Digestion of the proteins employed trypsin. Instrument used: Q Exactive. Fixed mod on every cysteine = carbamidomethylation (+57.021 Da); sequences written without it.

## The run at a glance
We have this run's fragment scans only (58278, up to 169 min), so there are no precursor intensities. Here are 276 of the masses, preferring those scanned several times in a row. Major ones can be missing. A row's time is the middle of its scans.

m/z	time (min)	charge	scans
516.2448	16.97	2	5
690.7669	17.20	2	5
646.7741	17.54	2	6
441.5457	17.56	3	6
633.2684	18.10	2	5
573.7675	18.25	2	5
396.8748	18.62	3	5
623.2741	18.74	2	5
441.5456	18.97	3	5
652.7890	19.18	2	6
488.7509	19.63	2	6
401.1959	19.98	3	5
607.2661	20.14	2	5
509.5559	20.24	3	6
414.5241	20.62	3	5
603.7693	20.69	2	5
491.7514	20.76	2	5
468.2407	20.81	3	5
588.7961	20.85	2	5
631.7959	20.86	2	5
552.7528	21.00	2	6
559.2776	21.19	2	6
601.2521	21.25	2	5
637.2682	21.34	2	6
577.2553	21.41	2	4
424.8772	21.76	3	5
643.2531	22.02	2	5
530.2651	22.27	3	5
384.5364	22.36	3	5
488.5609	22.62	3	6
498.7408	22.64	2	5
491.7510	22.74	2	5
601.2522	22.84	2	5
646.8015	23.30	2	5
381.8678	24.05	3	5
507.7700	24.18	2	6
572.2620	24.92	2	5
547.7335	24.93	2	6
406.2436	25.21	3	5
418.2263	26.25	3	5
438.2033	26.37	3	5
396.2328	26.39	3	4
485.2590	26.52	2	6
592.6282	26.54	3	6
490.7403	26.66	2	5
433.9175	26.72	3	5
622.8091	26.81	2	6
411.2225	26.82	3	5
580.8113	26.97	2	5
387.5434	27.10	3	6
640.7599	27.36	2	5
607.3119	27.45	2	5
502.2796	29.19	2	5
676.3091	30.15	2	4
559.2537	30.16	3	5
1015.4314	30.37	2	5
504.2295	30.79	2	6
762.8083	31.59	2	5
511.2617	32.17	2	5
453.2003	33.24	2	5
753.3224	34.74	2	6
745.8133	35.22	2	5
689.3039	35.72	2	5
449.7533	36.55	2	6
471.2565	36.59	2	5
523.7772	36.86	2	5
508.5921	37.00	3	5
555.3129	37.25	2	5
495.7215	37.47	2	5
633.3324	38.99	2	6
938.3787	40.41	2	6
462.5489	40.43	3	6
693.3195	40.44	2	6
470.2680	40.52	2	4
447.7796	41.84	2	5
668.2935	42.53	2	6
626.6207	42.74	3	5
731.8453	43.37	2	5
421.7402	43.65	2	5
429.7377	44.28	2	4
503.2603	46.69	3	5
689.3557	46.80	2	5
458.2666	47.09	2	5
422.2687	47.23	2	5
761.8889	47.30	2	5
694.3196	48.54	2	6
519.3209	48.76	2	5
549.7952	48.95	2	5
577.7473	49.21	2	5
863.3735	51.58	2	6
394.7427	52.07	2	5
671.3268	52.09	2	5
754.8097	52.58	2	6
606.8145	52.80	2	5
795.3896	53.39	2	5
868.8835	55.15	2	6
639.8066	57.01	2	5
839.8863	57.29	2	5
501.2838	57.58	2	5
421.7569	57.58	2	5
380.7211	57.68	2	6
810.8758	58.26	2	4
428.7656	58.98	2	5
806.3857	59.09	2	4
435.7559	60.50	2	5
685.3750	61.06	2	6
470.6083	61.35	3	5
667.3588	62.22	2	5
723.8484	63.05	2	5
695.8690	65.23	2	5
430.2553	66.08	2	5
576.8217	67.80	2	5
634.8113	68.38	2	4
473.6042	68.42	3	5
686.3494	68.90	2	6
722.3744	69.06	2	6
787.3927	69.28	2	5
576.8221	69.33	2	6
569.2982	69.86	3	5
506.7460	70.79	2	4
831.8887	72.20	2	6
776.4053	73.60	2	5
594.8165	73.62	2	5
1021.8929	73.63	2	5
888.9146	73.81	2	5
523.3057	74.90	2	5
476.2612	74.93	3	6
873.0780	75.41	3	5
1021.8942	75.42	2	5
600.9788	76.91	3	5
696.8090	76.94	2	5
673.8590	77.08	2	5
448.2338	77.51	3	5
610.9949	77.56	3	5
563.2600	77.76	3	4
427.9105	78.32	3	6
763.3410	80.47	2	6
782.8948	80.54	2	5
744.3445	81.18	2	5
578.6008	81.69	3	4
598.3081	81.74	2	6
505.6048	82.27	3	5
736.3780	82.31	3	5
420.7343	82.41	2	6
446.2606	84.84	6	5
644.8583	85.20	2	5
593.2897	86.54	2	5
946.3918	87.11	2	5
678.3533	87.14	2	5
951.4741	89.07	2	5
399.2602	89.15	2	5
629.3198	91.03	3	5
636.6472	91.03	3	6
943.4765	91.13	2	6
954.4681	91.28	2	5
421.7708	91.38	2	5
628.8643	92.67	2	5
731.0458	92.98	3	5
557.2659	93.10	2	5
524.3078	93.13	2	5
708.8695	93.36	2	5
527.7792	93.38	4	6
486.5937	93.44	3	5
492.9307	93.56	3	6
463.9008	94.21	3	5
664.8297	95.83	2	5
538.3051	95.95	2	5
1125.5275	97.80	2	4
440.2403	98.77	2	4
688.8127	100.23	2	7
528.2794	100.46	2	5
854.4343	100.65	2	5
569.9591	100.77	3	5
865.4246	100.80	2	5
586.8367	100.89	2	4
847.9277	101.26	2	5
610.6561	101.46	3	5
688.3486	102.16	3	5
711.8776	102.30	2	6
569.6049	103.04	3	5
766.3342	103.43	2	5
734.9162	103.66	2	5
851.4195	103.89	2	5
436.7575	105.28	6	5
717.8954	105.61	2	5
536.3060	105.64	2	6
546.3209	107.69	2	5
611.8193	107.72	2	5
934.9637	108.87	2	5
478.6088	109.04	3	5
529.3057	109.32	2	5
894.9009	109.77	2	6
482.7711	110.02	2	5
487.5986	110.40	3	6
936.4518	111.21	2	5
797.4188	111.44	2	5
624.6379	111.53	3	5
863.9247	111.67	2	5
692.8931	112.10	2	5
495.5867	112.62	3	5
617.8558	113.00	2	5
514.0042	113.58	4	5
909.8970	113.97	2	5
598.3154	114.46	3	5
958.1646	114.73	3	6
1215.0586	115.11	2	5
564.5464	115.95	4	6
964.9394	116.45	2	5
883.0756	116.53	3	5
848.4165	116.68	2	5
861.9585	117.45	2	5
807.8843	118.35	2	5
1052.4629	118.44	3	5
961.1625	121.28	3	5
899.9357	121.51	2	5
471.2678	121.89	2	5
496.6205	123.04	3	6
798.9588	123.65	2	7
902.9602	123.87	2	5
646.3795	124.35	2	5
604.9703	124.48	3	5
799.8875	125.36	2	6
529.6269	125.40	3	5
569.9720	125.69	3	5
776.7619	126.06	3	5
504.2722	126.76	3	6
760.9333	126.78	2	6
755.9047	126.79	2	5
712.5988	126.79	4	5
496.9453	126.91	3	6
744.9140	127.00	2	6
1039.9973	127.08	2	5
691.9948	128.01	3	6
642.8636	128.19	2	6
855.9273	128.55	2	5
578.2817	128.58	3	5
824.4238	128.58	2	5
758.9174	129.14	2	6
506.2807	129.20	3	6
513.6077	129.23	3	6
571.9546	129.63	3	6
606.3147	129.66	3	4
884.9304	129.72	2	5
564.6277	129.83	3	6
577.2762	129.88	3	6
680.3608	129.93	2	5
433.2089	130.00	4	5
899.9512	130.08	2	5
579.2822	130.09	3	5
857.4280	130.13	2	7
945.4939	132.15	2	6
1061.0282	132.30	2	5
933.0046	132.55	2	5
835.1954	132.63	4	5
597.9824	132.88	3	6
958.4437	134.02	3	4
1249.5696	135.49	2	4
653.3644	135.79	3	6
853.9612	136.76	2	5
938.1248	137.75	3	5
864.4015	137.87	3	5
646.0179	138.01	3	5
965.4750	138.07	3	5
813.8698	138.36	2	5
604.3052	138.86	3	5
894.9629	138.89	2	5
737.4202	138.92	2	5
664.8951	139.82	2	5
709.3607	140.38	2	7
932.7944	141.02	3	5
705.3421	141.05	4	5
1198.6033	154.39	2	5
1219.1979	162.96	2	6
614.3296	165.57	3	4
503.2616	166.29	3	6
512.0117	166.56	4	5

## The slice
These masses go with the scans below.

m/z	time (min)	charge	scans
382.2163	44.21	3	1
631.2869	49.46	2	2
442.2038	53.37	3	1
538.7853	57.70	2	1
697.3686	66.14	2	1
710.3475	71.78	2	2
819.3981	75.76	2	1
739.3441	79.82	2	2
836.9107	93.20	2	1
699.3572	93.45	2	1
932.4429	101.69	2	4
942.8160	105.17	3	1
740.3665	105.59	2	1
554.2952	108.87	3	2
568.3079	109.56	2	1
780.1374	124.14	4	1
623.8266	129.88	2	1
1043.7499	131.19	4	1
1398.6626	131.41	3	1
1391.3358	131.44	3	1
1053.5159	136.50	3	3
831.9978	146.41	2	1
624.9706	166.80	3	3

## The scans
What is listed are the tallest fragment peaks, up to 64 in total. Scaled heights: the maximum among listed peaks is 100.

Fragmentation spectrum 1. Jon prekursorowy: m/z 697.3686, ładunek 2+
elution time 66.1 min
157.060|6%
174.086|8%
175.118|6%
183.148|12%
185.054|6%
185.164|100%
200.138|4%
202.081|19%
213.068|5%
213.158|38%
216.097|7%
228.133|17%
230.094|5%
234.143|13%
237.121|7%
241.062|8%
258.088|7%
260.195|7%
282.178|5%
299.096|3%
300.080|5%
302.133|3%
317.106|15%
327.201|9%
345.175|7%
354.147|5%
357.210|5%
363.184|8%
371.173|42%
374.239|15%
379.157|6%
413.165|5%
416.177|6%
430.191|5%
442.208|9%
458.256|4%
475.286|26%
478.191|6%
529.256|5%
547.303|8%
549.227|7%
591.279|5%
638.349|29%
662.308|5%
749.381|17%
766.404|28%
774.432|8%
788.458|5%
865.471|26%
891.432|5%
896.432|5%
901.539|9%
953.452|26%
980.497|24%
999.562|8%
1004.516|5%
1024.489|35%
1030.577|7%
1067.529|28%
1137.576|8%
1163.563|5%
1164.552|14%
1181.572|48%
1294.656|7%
Peaks accounted for: 260.195 is y2+ +LK; 374.239 is y3+ +N; 475.286 is y4+ +T; 638.349 is y5+ +Y; 766.404 is y6+ +Q; 865.471 is y7+ +V; 980.497 is y8+ +D; 1067.529 is y9+ +S; 1181.572 is y10+ +N; 1294.656 is y11+ +L; 213.158 is b2+ +VL; 327.201 is b3+ +N; 529.256 is b5+ +SD; 357.210 is y3-NH3+; 458.256 is y4-NH3+; 749.381 is y6-NH3+; 1163.563 is y10-H2O+; 1164.552 is y10-NH3+; 185.164 is a2+; 174.086 is internal NS-CO; 200.138 is internal LN-CO; 202.081 is internal NS; 216.097 is internal TN; 228.133 is internal LN; 299.096 is internal NSD-H2O; 302.133 is internal SDV; 317.106 is internal NSD; 379.157 is internal YTN; 416.177 is internal NSDV; 430.191 is internal LNSD
First choice: VLNSDVQYTNLK
ID confidence: very high, 99%

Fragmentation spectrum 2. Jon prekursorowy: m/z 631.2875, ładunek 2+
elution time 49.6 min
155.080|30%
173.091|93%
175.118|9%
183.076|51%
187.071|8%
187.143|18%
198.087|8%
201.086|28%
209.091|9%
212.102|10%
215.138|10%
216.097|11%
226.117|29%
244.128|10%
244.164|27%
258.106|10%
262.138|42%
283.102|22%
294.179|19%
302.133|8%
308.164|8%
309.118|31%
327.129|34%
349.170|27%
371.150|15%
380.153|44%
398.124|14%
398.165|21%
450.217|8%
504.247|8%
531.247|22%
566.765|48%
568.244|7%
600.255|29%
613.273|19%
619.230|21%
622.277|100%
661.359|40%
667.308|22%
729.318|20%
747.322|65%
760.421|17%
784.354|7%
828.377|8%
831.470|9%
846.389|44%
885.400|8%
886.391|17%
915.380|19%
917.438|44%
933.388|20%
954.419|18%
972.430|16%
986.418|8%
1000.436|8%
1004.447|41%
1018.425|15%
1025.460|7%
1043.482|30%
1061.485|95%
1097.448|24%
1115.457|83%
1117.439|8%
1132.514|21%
Peaks accounted for: none
First choice: no reliable match

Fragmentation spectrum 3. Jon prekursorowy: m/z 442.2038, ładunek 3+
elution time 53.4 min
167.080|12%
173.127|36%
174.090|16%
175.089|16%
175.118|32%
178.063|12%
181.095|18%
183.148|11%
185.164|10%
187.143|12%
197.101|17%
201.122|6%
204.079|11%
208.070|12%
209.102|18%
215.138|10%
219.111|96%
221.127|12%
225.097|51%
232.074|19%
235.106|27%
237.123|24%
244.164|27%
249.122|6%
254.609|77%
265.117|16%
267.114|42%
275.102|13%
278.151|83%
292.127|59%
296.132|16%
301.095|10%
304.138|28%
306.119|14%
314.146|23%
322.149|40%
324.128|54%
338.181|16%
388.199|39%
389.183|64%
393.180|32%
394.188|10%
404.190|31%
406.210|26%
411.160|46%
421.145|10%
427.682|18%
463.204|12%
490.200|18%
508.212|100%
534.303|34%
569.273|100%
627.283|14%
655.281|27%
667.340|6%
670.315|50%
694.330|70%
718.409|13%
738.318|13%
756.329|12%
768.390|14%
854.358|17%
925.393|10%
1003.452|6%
Peaks accounted for: 278.151 is y2+ +MK; 406.210 is y3+ +Q; 569.273 is y4+ +Y; 670.315 is y5+ +T; 1003.452 is y8+ +ADF; 322.149 is b3+ +PSH; 508.212 is b5+ +AD; 254.609 is b5++; 655.281 is b6+ +F; 756.329 is b7+ +T; 388.199 is y3-H2O+; 389.183 is y3-NH3+; 167.080 is b2-H2O+; 304.138 is b3-H2O+; 490.200 is b5-H2O+; 738.318 is b7-H2O+; 627.283 is a6+; 296.132 is internal SHA; 324.128 is internal HAD; 411.160 is internal SHAD
First choice: PSHADFTYQMK
ID confidence: very high, 99%

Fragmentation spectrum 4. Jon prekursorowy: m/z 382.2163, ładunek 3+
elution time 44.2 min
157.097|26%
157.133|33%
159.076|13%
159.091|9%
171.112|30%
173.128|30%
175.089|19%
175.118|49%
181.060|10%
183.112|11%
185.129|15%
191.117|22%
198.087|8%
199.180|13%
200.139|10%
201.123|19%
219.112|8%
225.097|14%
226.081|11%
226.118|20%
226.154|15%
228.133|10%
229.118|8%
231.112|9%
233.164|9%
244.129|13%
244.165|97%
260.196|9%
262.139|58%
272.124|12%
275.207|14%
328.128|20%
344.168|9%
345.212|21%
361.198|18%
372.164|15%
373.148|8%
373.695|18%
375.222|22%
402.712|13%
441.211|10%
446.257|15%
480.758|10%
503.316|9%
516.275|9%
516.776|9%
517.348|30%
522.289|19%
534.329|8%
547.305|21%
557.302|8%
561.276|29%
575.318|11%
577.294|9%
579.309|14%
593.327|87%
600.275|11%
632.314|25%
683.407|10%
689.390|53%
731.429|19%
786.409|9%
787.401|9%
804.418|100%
Peaks accounted for: 175.118 is y1+ +R; 517.348 is y4+ +TLK; 689.390 is y6+ +GD; 804.418 is y7+ +D; 402.712 is y7++; 480.758 is y9++ +GV; 516.275 is y10++ +A; 185.129 is b2+ +IA; 200.139 is y3-NH3++; 786.409 is y7-H2O+; 787.401 is y7-NH3+; 157.133 is a2+; 228.133 is internal AGV; 272.124 is internal GVD; 516.776 is y10++ 13C
First choice: IAGVDGDTLKR
ID confidence: very high, 99%

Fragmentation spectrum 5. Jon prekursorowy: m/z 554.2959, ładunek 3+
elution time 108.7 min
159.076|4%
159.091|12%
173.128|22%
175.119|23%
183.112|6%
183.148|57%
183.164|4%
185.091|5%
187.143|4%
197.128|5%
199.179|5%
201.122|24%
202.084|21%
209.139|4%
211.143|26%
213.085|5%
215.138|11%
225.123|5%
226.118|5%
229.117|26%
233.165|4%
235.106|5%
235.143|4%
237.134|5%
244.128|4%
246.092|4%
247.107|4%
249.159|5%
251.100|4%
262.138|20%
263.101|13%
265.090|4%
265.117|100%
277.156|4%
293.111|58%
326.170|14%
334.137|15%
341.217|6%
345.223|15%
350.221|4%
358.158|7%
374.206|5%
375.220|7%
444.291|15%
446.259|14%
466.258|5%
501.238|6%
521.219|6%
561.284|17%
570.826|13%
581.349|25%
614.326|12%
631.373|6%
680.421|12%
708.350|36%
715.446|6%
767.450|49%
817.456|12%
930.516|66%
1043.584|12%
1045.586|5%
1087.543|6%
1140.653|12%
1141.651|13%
Peaks accounted for: 175.119 is y1+ +R; 345.223 is y3+ +GL; 444.291 is y4+ +V; 581.349 is y5+ +H; 680.421 is y6+ +V; 767.450 is y7+ +S; 930.516 is y8+ +Y; 1043.584 is y9+ +I; 1140.653 is y10+ +P; 570.826 is y10++; 293.111 is b2+ +YE; 521.219 is b4+ +LD; 375.220 is y7-H2O++; 265.117 is a2+; 183.148 is internal PI-CO; 185.091 is internal DP-CO; 201.122 is internal LD-CO; 209.139 is internal VH-CO; 211.143 is internal PI; 213.085 is internal DP; 229.117 is internal LD; 237.134 is internal VH; 249.159 is internal IY-CO; 251.100 is internal YS; 277.156 is internal IY; 326.170 is internal LDP; 358.158 is internal ELD; 374.206 is internal PIY; 1141.651 is y10+ 13C
First choice: YELDPIYSVHVGLR
ID confidence: very high, 99%

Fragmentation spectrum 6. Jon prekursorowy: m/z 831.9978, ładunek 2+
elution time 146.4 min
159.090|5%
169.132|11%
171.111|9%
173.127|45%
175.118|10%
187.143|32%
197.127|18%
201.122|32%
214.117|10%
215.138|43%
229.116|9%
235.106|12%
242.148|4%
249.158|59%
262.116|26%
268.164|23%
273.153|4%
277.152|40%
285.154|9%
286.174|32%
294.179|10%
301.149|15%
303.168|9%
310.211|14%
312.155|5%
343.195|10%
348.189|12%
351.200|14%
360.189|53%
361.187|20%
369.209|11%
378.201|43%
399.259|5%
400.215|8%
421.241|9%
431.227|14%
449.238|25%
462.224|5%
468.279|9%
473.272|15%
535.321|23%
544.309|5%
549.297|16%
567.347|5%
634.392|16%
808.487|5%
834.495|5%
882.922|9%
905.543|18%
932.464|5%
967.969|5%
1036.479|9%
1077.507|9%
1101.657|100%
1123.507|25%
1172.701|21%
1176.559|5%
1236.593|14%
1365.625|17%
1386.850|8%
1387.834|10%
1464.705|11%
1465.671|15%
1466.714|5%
Peaks accounted for: 294.179 is y2+ +FK; 535.321 is y5+ +GLA; 634.392 is y6+ +V; 834.495 is y8+ +TV; 905.543 is y9+ +A; 1101.657 is y11+ +PV; 1172.701 is y12+ +A; 1386.850 is y14+ +TL; 277.152 is b2+ +YI; 378.201 is b3+ +T; 348.189 is y3-NH3+; 360.189 is b3-H2O+; 473.272 is b4-H2O+; 544.309 is b5-H2O+; 249.158 is a2+; 242.148 is internal GLA; 268.164 is internal APV; 286.174 is internal TLA; 369.209 is internal PVAT; 399.259 is internal ITLA; 468.279 is internal PVATV; 567.347 is internal PVATVV
First choice: YITLAPVATVVGLAFK
ID confidence: very high, 99%

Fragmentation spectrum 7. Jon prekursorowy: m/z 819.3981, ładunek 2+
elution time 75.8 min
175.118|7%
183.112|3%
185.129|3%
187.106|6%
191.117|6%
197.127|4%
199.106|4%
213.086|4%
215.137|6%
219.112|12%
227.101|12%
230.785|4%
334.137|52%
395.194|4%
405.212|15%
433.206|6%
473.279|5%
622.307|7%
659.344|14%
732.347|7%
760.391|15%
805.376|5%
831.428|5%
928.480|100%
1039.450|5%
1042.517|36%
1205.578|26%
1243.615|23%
Peaks accounted for: 175.118 is y1+ +R; 473.279 is y4+ +VQA; 659.344 is y6+ +GE; 760.391 is y7+ +T; 831.428 is y8+ +A; 928.480 is y9+ +P; 1042.517 is y10+ +N; 1205.578 is y11+ +Y; 219.112 is b2+ +FA; 334.137 is b3+ +D; 433.206 is b4+ +V; 191.117 is a2+; 405.212 is a4+
First choice: FADVYNPATGEVQAR
ID confidence: very high, 99%

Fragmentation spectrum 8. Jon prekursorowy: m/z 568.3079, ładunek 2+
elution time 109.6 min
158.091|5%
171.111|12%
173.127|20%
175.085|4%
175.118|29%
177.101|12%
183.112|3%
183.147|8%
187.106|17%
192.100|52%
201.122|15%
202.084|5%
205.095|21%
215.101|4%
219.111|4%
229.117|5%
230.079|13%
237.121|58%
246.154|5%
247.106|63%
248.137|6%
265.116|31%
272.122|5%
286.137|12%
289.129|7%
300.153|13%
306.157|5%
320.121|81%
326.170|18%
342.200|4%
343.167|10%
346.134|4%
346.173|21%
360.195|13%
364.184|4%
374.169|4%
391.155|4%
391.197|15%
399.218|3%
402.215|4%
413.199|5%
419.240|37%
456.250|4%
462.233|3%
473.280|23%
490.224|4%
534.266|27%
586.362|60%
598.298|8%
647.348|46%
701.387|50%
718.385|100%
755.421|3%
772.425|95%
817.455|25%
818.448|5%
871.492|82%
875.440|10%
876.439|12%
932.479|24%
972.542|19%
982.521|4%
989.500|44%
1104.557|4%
Peaks accounted for: 175.118 is y1+ +R; 246.154 is y2+ +A; 360.195 is y3+ +N; 473.280 is y4+ +L; 586.362 is y5+ +L; 701.387 is y6+ +D; 772.425 is y7+ +A; 871.492 is y8+ +V; 972.542 is y9+ +T; 265.116 is b2+ +YT; 364.184 is b3+ +V; 158.091 is y1-NH3+; 343.167 is y3-NH3+; 456.250 is y4-NH3+; 247.106 is b2-H2O+; 346.173 is b3-H2O+; 237.121 is a2+; 171.111 is internal VA; 173.127 is internal TV-CO; 183.112 is internal TV-H2O; 201.122 is internal TV; 229.117 is internal DL; 286.137 is internal VAD; 300.153 is internal ADL; 342.200 is internal DLL; 399.218 is internal VADL
First choice: YTVADLLNAR
ID confidence: very high, 99%

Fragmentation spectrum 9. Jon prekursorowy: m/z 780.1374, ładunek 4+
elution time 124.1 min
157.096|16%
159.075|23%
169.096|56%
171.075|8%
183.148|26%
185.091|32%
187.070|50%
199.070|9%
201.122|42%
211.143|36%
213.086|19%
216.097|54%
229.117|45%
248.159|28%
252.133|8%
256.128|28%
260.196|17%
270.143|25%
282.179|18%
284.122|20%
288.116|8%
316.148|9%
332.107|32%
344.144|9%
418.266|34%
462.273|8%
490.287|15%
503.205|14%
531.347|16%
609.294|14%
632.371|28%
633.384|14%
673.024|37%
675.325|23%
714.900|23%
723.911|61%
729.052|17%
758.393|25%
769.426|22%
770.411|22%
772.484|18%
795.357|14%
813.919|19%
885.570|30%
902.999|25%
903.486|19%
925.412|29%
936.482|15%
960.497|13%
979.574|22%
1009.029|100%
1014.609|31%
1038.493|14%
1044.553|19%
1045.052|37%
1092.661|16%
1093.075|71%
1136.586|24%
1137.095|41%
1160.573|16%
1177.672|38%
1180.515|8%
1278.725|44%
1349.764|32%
Peaks accounted for: 260.196 is y2+ +LK; 462.273 is y4+ +AM; 632.371 is y6+ +GL; 769.426 is y7+ +H; 979.574 is y9+ +PL; 490.287 is y9++; 1092.661 is y10+ +I; 902.999 is y16++; 960.497 is y17++ +D; 1009.029 is y18++ +P; 673.024 is y18+++; 1044.553 is y19++ +A; 1093.075 is y20++ +P; 729.052 is y20+++; 1136.586 is y21++ +S; 187.070 is b2+ +GE; 288.116 is b3+ +T; 503.205 is b5+ +NT; 1180.515 is b12-H2O+; 159.075 is a2+; 256.128 is internal SPA; 284.122 is internal APD; 316.148 is internal DLS; 332.107 is internal TDD; 344.144 is internal DDL; 1045.052 is y19++ 13C; 1137.095 is y21++ 13C
First choice: GETNTDDLSPAPDAWSRPDIPLHGLAMLK
ID confidence: very high, 99%

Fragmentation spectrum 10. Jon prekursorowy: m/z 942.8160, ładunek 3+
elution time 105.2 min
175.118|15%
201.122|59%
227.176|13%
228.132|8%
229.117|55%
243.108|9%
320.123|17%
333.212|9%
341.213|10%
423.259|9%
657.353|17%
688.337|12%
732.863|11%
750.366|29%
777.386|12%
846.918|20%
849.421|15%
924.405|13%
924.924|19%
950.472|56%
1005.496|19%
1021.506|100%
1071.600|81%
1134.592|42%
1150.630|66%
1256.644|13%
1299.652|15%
Peaks accounted for: 333.212 is y3+ +SVK; 750.366 is y7+; 849.421 is y8+ +V; 950.472 is y9+ +T; 1021.506 is y10+ +A; 1134.592 is y11+ +I; 229.117 is b2+ +VE; 1005.496 is b9+; 201.122 is a2+; 228.132 is internal VQ; 243.108 is internal AGN
First choice: VESADTFVRPIYAGNAIATVQSSDSVK selected as M+1
ID confidence: moderate, 65%
Next best: VESADTFVRPIYAGN(+0.98)AIATVQSSDSVK [very low, 20%]
A deamidated peptide is hard to tell from a heavier isotope of the unmodified one.

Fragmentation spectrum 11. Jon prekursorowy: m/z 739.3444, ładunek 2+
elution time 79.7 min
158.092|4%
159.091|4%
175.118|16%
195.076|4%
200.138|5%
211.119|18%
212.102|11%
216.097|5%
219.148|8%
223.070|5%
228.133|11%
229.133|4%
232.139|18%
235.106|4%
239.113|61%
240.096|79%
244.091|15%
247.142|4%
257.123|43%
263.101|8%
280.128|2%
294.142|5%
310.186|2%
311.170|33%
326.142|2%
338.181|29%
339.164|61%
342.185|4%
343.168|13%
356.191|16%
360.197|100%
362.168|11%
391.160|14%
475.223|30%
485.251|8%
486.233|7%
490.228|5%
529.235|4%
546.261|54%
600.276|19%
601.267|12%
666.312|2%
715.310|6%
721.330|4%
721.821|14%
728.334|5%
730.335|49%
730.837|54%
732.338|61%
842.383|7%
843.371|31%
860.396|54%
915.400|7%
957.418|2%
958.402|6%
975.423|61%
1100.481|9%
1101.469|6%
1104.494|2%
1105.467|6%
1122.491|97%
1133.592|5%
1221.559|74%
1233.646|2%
Peaks accounted for: 175.118 is y1+ +R; 232.139 is y2+ +G; 360.197 is y3+ +Q; 475.223 is y4+ +D; 546.261 is y5+ +A; 732.338 is y6+ +W; 860.396 is y7+ +Q; 975.423 is y8+ +D; 1122.491 is y9+ +F; 1221.559 is y10+ +V; 257.123 is b2+ +QQ; 356.191 is b3+ +V; 158.092 is y1-NH3+; 342.185 is y3-H2O+; 343.168 is y3-NH3+; 529.235 is y5-NH3+; 715.310 is y6-NH3+; 842.383 is y7-H2O+; 843.371 is y7-NH3+; 957.418 is y8-H2O+; 958.402 is y8-NH3+; 1105.467 is y9-NH3+; 666.312 is y11-H2O++; 239.113 is b2-H2O+; 240.096 is b2-NH3+; 338.181 is b3-H2O+; 339.164 is b3-NH3+; 485.251 is b4-H2O+; 486.233 is b4-NH3+; 600.276 is b5-H2O+; 728.334 is b6-H2O+; 915.400 is b7-NH3+; 1100.481 is b9-H2O+; 730.335 is parent-H2O++; 200.138 is internal QV-CO; 216.097 is internal DQ-CO; 219.148 is internal VF-CO; 228.133 is internal QV; 235.106 is internal FD-CO; 244.091 is internal DQ; 247.142 is internal VF; 263.101 is internal FD; 362.168 is internal VFD; 391.160 is internal FDQ; 490.228 is internal QVFD; 159.091 is imm(W); 730.837 is parent-H2O++ 13C
First choice: QQVFDQWADQGR
ID confidence: very high, 99%

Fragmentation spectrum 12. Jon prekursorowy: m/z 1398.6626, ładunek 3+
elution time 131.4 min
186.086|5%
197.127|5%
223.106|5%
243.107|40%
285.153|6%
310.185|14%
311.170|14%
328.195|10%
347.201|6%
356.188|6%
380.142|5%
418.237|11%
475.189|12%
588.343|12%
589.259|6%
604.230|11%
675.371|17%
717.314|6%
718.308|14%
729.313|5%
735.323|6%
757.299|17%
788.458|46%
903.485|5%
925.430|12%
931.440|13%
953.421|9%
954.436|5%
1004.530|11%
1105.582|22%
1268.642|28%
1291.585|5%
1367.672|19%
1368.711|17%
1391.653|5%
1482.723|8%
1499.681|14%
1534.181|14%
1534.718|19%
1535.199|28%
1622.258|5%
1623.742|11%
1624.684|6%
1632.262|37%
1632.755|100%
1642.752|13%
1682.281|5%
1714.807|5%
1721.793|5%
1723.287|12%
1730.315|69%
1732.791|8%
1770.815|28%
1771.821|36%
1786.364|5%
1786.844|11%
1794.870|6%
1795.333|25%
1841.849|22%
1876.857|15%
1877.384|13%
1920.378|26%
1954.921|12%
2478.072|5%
Peaks accounted for: 347.201 is y3+ +ATR; 418.237 is y4+ +A; 588.343 is y6+ +GL; 675.371 is y7+ +S; 788.458 is y8+ +I; 903.485 is y9+ +D; 1004.530 is y10+ +T; 1105.582 is y11+ +T; 1268.642 is y12+ +Y; 1482.723 is y14+ +DV; 1642.752 is y15+ +C; 1770.815 is y17+ +GA; 1841.849 is y18+ +A; 1954.921 is y19+ +L; 1534.181 is y29++; 1632.262 is y31++ +PV; 1730.315 is y33++ +PV; 186.086 is b2+ +AN; 243.107 is b3+ +G; 356.188 is b4+ +I; 735.323 is b7+ +SYE; 931.440 is b9+ +PV; 1623.742 is y31-NH3++; 1721.793 is y33-NH3++; 589.259 is b6-NH3+; 717.314 is b7-H2O+; 718.308 is b7-NH3+; 328.195 is a4+; 197.127 is internal PV; 285.153 is internal NGI; 380.142 is internal SYE; 1632.755 is y31++ 13C; 1771.821 is y17+ 13C
First choice: ANGISYEPVPVATNAEGQQQYLAGACDVYTTDISGLAATR with a sodium ion in place of a proton (+21.982 Da); the site is not settled
ID confidence: high, 90%

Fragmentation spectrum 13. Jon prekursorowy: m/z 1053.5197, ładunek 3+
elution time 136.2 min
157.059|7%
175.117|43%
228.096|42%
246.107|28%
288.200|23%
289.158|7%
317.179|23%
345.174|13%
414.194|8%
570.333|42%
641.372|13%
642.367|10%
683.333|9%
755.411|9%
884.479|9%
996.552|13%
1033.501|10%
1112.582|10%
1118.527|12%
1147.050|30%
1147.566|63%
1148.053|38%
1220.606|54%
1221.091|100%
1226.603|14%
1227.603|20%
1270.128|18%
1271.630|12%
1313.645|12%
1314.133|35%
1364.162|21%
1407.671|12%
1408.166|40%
Peaks accounted for: 175.117 is y1+ +R; 289.158 is y2+ +N; 570.333 is y5+ +PAI; 641.372 is y6+ +A; 755.411 is y7+ +N; 996.552 is y9+ +IQ; 1118.527 is y21++; 1147.050 is y22++ +G; 1220.606 is y23++ +F; 1270.128 is y24++ +V; 1313.645 is y25++ +S; 1364.162 is y26++ +T; 1407.671 is y27++ +S; 246.107 is b3+ +SSA; 345.174 is b4+ +V; 157.059 is b2-H2O+; 228.096 is b3-H2O+; 414.194 is b5-H2O+; 317.179 is a4+
First choice: SSAVSTSVFGATGPQSVFSLDDIQNAPAINR + a sodium ion in place of a proton (+21.982 Da) (site open)
ID confidence: low, 40%
Next best: something else [low, 60%]

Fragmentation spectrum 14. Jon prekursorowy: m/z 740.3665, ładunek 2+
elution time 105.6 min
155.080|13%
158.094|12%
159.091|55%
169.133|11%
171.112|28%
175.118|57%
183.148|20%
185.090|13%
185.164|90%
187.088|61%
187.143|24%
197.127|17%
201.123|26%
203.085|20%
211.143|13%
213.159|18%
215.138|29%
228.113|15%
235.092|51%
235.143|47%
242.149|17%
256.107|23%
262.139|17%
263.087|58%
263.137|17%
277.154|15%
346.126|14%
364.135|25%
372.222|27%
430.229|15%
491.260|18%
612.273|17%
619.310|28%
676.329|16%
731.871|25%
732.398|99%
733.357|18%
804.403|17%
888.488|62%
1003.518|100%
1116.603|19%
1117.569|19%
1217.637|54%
Peaks accounted for: 175.118 is y1+ +R; 491.260 is y4+ +STQ; 619.310 is y5+ +Q; 732.398 is y6+ +I; 888.488 is y8+ +GV; 1003.518 is y9+ +D; 1116.603 is y10+ +L; 1217.637 is y11+ +T; 263.087 is b2+ +MM; 364.135 is b3+ +T; 158.094 is y1-NH3+; 346.126 is b3-H2O+; 235.092 is a2+; 185.164 is internal VI-CO; 187.143 is internal TL-CO; 197.127 is internal TL-H2O; 213.159 is internal VI; 215.138 is internal TL; 242.149 is internal IQ; 430.229 is internal IQST
First choice: MMTLDGVIQSTQR
ID confidence: very high, 99%

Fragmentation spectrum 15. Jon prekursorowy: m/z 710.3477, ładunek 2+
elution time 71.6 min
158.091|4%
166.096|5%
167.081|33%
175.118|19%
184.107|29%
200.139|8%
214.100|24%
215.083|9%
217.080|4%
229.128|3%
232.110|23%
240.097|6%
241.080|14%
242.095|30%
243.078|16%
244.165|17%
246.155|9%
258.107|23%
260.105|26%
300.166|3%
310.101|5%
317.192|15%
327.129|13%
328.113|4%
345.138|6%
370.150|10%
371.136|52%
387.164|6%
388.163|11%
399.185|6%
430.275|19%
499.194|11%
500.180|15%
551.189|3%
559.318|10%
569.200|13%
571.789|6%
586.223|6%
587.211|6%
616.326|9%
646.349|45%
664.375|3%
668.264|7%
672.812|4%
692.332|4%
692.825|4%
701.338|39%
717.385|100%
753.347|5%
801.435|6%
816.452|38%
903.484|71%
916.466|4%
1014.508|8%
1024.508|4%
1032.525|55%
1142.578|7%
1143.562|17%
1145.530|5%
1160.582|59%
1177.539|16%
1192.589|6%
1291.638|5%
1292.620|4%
Peaks accounted for: 175.118 is y1+ +R; 246.155 is y2+ +A; 317.192 is y3+ +A; 430.275 is y4+ +L; 559.318 is y5+ +E; 646.349 is y6+ +S; 717.385 is y7+ +A; 816.452 is y8+ +V; 903.484 is y9+ +S; 1032.525 is y10+ +E; 1160.582 is y11+ +Q; 260.105 is b2+ +QM; 388.163 is b3+ +Q; 158.091 is y1-NH3+; 229.128 is y2-NH3+; 300.166 is y3-NH3+; 1014.508 is y10-H2O+; 1142.578 is y11-H2O+; 1143.562 is y11-NH3+; 571.789 is y11-H2O++; 242.095 is b2-H2O+; 243.078 is b2-NH3+; 370.150 is b3-H2O+; 371.136 is b3-NH3+; 499.194 is b4-H2O+; 500.180 is b4-NH3+; 586.223 is b5-H2O+; 587.211 is b5-NH3+; 232.110 is a2+; 701.338 is parent-H2O++; 217.080 is internal ES; 240.097 is internal QE-H2O; 258.107 is internal QE; 327.129 is internal QES-H2O; 345.138 is internal QES
First choice: QMQESVASELAAR
ID confidence: very high, 99%

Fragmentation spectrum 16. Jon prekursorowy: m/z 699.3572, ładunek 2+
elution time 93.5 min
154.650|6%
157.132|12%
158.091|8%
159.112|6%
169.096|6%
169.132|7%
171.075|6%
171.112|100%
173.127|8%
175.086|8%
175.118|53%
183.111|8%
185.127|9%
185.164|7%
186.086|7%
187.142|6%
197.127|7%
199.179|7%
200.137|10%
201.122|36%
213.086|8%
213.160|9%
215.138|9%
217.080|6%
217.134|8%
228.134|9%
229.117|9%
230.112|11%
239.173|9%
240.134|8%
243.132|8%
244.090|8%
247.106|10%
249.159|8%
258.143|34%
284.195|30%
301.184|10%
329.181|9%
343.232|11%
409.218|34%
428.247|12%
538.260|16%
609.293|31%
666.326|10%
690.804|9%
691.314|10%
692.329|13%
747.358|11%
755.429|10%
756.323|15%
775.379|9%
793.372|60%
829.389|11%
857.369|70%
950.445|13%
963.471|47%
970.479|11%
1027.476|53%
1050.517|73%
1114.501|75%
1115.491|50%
Peaks accounted for: 175.118 is y1+ +R; 409.218 is y3+ +SF; 538.260 is y4+ +E; 609.293 is y5+ +A; 756.323 is y6+ +M(+15.99); 857.369 is y7+ +T; 970.479 is y8+ +L; 1027.476 is y9+ +G; 1114.501 is y10+ +S; 171.112 is b2+ +VA; 284.195 is b3+ +L; 428.247 is b5+ +SG; 158.091 is y1-NH3+; 692.329 is y6-CH4SO+; 793.372 is y7-CH4SO+; 1050.517 is y10-CH4SO+; 157.132 is internal AL-CO; 173.127 is internal LS-CO; 183.111 is internal LS-H2O; 185.127 is internal AL; 187.142 is internal LT-CO; 197.127 is internal LT-H2O; 201.122 is internal LS; 215.138 is internal LT; 217.080 is internal ES; 240.134 is internal LSG-H2O; 258.143 is internal LSG; 329.181 is internal ALSG
First choice: VALSGLTM(+15.99)AESFR
ID confidence: very high, 99%

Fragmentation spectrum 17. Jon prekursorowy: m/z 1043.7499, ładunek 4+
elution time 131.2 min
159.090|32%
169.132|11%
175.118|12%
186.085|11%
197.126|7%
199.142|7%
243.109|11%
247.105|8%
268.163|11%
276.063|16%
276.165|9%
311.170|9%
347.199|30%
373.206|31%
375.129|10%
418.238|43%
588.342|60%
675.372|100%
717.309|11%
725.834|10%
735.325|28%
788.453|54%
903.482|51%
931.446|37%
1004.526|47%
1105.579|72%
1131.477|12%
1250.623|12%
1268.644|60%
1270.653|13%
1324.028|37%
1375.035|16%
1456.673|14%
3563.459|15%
Against scan 12, the neutral mass is about 22.00 Da lighter. The peaks in common include that scan's y4+, y6+, y7+, y8+, y9+, y10+, y11+ and y12+.
Peaks accounted for: 175.118 is y1+ +R; 276.165 is y2+ +T; 347.199 is y3+ +A; 418.238 is y4+ +A; 588.342 is y6+ +GL; 675.372 is y7+ +S; 788.453 is y8+ +I; 903.482 is y9+ +D; 1004.526 is y10+ +T; 1105.579 is y11+ +T; 1268.644 is y12+ +Y; 186.085 is b2+ +AN; 243.109 is b3+ +G; 735.325 is b7+; 931.446 is b9+ +PV; 1250.623 is y12-H2O+; 717.309 is b7-H2O+; 169.132 is internal PV-CO; 197.126 is internal PV; 268.163 is internal PVA; 276.063 is internal CD; 375.129 is internal CDV
First choice: ANGISYEPVPVATNAEGQQQYLAGACDVYTTDISGLAATR
ID confidence: high, 90%

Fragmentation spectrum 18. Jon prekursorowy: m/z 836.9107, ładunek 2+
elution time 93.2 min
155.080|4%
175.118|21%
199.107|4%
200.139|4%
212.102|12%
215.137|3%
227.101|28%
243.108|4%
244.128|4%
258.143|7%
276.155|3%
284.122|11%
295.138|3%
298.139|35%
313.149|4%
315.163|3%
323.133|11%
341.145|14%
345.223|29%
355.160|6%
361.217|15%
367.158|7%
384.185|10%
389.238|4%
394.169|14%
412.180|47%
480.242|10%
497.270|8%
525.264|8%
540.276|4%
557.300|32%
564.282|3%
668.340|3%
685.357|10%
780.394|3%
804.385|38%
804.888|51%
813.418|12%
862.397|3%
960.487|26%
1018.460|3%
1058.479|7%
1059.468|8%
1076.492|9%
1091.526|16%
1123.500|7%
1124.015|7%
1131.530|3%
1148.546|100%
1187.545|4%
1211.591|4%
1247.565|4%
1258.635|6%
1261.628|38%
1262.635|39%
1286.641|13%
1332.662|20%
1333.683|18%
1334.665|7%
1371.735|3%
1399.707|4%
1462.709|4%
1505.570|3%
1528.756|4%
Peaks accounted for: 175.118 is y1+ +R; 345.223 is y3+ +AV; 557.300 is y5+ +PD; 685.357 is y6+ +Q; 813.418 is y7+ +Q; 960.487 is y8+ +F; 1091.526 is y9+ +M; 1148.546 is y10+ +G; 1261.628 is y11+ +I; 1332.662 is y12+ +A; 212.102 is b3+ +GGP; 341.145 is b4+ +E; 412.180 is b5+ +A; 525.264 is b6+ +I; 540.276 is y5-NH3+; 323.133 is b4-H2O+; 394.169 is b5-H2O+; 313.149 is a4+; 384.185 is a5+; 497.270 is a6+; 155.080 is internal GP; 199.107 is internal PE-CO; 227.101 is internal PE; 284.122 is internal GPE; 298.139 is internal PEA; 355.160 is internal GPEA; 1262.635 is y11+ 13C
First choice: GGPEAIGMFQQPDAVR
ID confidence: very high, 99%

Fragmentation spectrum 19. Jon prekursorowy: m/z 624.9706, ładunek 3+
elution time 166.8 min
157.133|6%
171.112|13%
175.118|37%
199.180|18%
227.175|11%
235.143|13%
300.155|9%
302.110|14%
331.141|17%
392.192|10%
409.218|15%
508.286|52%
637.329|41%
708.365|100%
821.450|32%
Peaks accounted for: 175.118 is y1+ +R; 409.218 is y3+ +FS; 508.286 is y4+ +V; 637.329 is y5+ +E; 171.112 is b2+ +AV; 331.141 is b3+ +C; 392.192 is y3-NH3+
First choice: AVCMISNSTAISEVFSR selected as M+1
ID confidence: high, 85%
Next best: something else [very low, 15%]

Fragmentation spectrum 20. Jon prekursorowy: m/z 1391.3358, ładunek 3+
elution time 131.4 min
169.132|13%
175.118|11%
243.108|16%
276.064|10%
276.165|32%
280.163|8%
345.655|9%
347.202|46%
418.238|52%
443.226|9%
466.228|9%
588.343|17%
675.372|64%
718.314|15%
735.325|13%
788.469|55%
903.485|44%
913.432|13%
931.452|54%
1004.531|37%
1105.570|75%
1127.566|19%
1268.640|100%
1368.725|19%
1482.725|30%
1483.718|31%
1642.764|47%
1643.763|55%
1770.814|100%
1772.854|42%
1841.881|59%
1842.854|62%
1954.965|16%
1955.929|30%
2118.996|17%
Same neutral mass as scan 17, at another charge and at about the same time. Shared peaks include that scan's y3+, y4+, y6+, y7+, y9+, y10+, y11+ and y12+.
Peaks accounted for: 175.118 is y1+ +R; 276.165 is y2+ +T; 347.202 is y3+ +A; 418.238 is y4+ +A; 588.343 is y6+ +GL; 675.372 is y7+ +S; 903.485 is y9+ +DI; 1004.531 is y10+ +T; 1105.570 is y11+ +T; 1268.640 is y12+ +Y; 1482.725 is y14+ +DV; 1642.764 is y15+ +C; 1770.814 is y17+ +GA; 243.108 is b3+ +ANG; 443.226 is b5+ +IS; 735.325 is b7+ +YE; 931.452 is b9+ +PV; 1127.566 is b11+ +PV; 913.432 is b9-H2O+; 276.064 is internal CD; 1483.718 is y14+ 13C; 1643.763 is y15+ 13C
First choice: ANGISYEPVPVATNAEGQQQYLAGACDVYTTDISGLAATR
ID confidence: very high, 99%

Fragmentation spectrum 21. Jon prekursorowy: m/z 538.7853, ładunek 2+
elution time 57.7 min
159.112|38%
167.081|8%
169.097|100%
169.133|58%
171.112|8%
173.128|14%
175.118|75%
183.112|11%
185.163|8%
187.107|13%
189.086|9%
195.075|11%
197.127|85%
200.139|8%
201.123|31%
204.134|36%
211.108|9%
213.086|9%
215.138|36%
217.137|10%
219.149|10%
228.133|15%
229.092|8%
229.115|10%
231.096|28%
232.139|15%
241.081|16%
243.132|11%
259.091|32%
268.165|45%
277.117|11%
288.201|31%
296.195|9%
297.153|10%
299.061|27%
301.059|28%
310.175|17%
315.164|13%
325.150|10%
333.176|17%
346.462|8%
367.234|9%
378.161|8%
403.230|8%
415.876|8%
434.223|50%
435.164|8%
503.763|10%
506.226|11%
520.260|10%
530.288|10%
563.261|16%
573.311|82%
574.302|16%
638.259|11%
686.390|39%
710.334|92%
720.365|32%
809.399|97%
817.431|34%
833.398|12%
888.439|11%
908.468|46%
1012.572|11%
Peaks accounted for: 204.134 is y2+ +GK; 333.176 is y3+ +E; 434.223 is y4+ +T; 563.261 is y5+ +E; 710.334 is y6+ +F; 809.399 is y7+ +V; 908.468 is y8+ +V; 169.097 is b2+ +AP; 268.165 is b3+ +V; 367.234 is b4+ +V; 187.107 is y2-NH3+; 315.164 is y3-H2O+; 296.195 is internal PVV
First choice: APVVFETEGK
ID confidence: very high, 99%

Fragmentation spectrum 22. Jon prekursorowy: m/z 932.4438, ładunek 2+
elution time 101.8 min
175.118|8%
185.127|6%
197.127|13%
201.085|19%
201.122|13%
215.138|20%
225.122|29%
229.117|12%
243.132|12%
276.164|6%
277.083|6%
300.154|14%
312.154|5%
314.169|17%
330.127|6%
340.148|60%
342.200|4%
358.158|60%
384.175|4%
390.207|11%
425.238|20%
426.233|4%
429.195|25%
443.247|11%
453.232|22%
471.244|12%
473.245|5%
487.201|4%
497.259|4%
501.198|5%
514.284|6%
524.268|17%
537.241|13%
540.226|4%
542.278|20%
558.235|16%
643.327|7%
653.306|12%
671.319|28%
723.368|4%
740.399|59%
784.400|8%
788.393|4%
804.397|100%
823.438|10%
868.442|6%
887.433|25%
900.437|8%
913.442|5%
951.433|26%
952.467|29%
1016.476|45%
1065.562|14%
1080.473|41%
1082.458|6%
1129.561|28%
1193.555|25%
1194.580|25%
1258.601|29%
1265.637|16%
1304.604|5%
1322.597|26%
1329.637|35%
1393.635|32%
Peaks accounted for: 175.118 is y1+ +R; 243.132 is b2+ +EL; 358.158 is b3+ +D; 471.244 is b4+ +I; 542.278 is b5+ +A; 225.122 is b2-H2O+; 340.148 is b3-H2O+; 453.232 is b4-H2O+; 524.268 is b5-H2O+; 215.138 is a2+; 443.247 is a4+; 514.284 is a5+; 900.437 is parent-CH4SO++; 300.154 is internal DIA; 342.200 is internal LDI
First choice: ELDIAGDEDNRKWM(+15.99)R
ID confidence: very low, 25%
Next best: something else [moderate, 75%]

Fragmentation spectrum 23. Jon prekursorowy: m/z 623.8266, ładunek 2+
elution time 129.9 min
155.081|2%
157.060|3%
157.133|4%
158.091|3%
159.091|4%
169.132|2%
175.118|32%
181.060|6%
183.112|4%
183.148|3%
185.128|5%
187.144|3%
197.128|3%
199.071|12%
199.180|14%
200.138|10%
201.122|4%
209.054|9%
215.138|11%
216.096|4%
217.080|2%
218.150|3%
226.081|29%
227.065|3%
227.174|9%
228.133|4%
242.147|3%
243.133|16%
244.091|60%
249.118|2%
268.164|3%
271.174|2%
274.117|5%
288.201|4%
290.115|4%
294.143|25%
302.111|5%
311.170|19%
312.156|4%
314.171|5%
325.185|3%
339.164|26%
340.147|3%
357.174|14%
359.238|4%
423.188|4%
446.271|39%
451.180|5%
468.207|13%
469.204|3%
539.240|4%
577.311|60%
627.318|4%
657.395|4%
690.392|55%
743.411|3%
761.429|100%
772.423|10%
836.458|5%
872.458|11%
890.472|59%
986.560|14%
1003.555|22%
Peaks accounted for: 175.118 is y1+ +R; 288.201 is y2+ +L; 359.238 is y3+ +A; 446.271 is y4+ +S; 577.311 is y5+ +M; 690.392 is y6+ +L; 761.429 is y7+ +A; 890.472 is y8+ +E; 1003.555 is y9+ +L; 244.091 is b2+ +EN; 357.174 is b3+ +L; 158.091 is y1-NH3+; 271.174 is y2-NH3+; 872.458 is y8-H2O+; 226.081 is b2-H2O+; 227.065 is b2-NH3+; 339.164 is b3-H2O+; 340.147 is b3-NH3+; 468.207 is b4-H2O+; 539.240 is b5-H2O+; 216.096 is a2+; 157.133 is internal AL-CO; 185.128 is internal AL; 200.138 is internal NL-CO; 215.138 is internal LE-CO; 228.133 is internal NL; 243.133 is internal LE; 290.115 is internal MSA; 314.171 is internal LEA
First choice: ENLEALMSALR
ID confidence: very high, 99%

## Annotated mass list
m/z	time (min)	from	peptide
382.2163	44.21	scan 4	IAGVDGDTLKR
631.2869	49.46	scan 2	unassigned
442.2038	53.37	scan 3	PSHADFTYQMK
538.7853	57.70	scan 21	APVVFETEGK
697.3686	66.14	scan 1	VLNSDVQYTNLK
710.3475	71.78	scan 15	QMQESVASELAAR
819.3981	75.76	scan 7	FADVYNPATGEVQAR
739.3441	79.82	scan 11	QQVFDQWADQGR
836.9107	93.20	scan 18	GGPEAIGMFQQPDAVR
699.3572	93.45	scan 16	VALSGLTM(+15.99)AESFR
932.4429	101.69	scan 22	ELDIAGDEDNRKWM(+15.99)R (only a guess)
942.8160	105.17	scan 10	VESADTFVRPIYAGNAIATVQSSDSVK selected as M+1 (uncertain)
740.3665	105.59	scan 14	MMTLDGVIQSTQR
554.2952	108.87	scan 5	YELDPIYSVHVGLR
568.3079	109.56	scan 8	YTVADLLNAR
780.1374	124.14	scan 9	GETNTDDLSPAPDAWSRPDIPLHGLAMLK
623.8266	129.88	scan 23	ENLEALMSALR
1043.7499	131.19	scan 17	ANGISYEPVPVATNAEGQQQYLAGACDVYTTDISGLAATR
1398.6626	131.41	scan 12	ANGISYEPVPVATNAEGQQQYLAGACDVYTTDISGLAATR, carrying a sodium ion in place of a proton (+21.982 Da) at an undetermined site
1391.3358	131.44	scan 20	ANGISYEPVPVATNAEGQQQYLAGACDVYTTDISGLAATR
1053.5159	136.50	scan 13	SSAVSTSVFGATGPQSVFSLDDIQNAPAINR with a sodium ion in place of a proton (+21.982 Da); the site is not settled (only a guess)
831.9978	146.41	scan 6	YITLAPVATVVGLAFK
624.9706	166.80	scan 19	AVCMISNSTAISEVFSR selected as M+1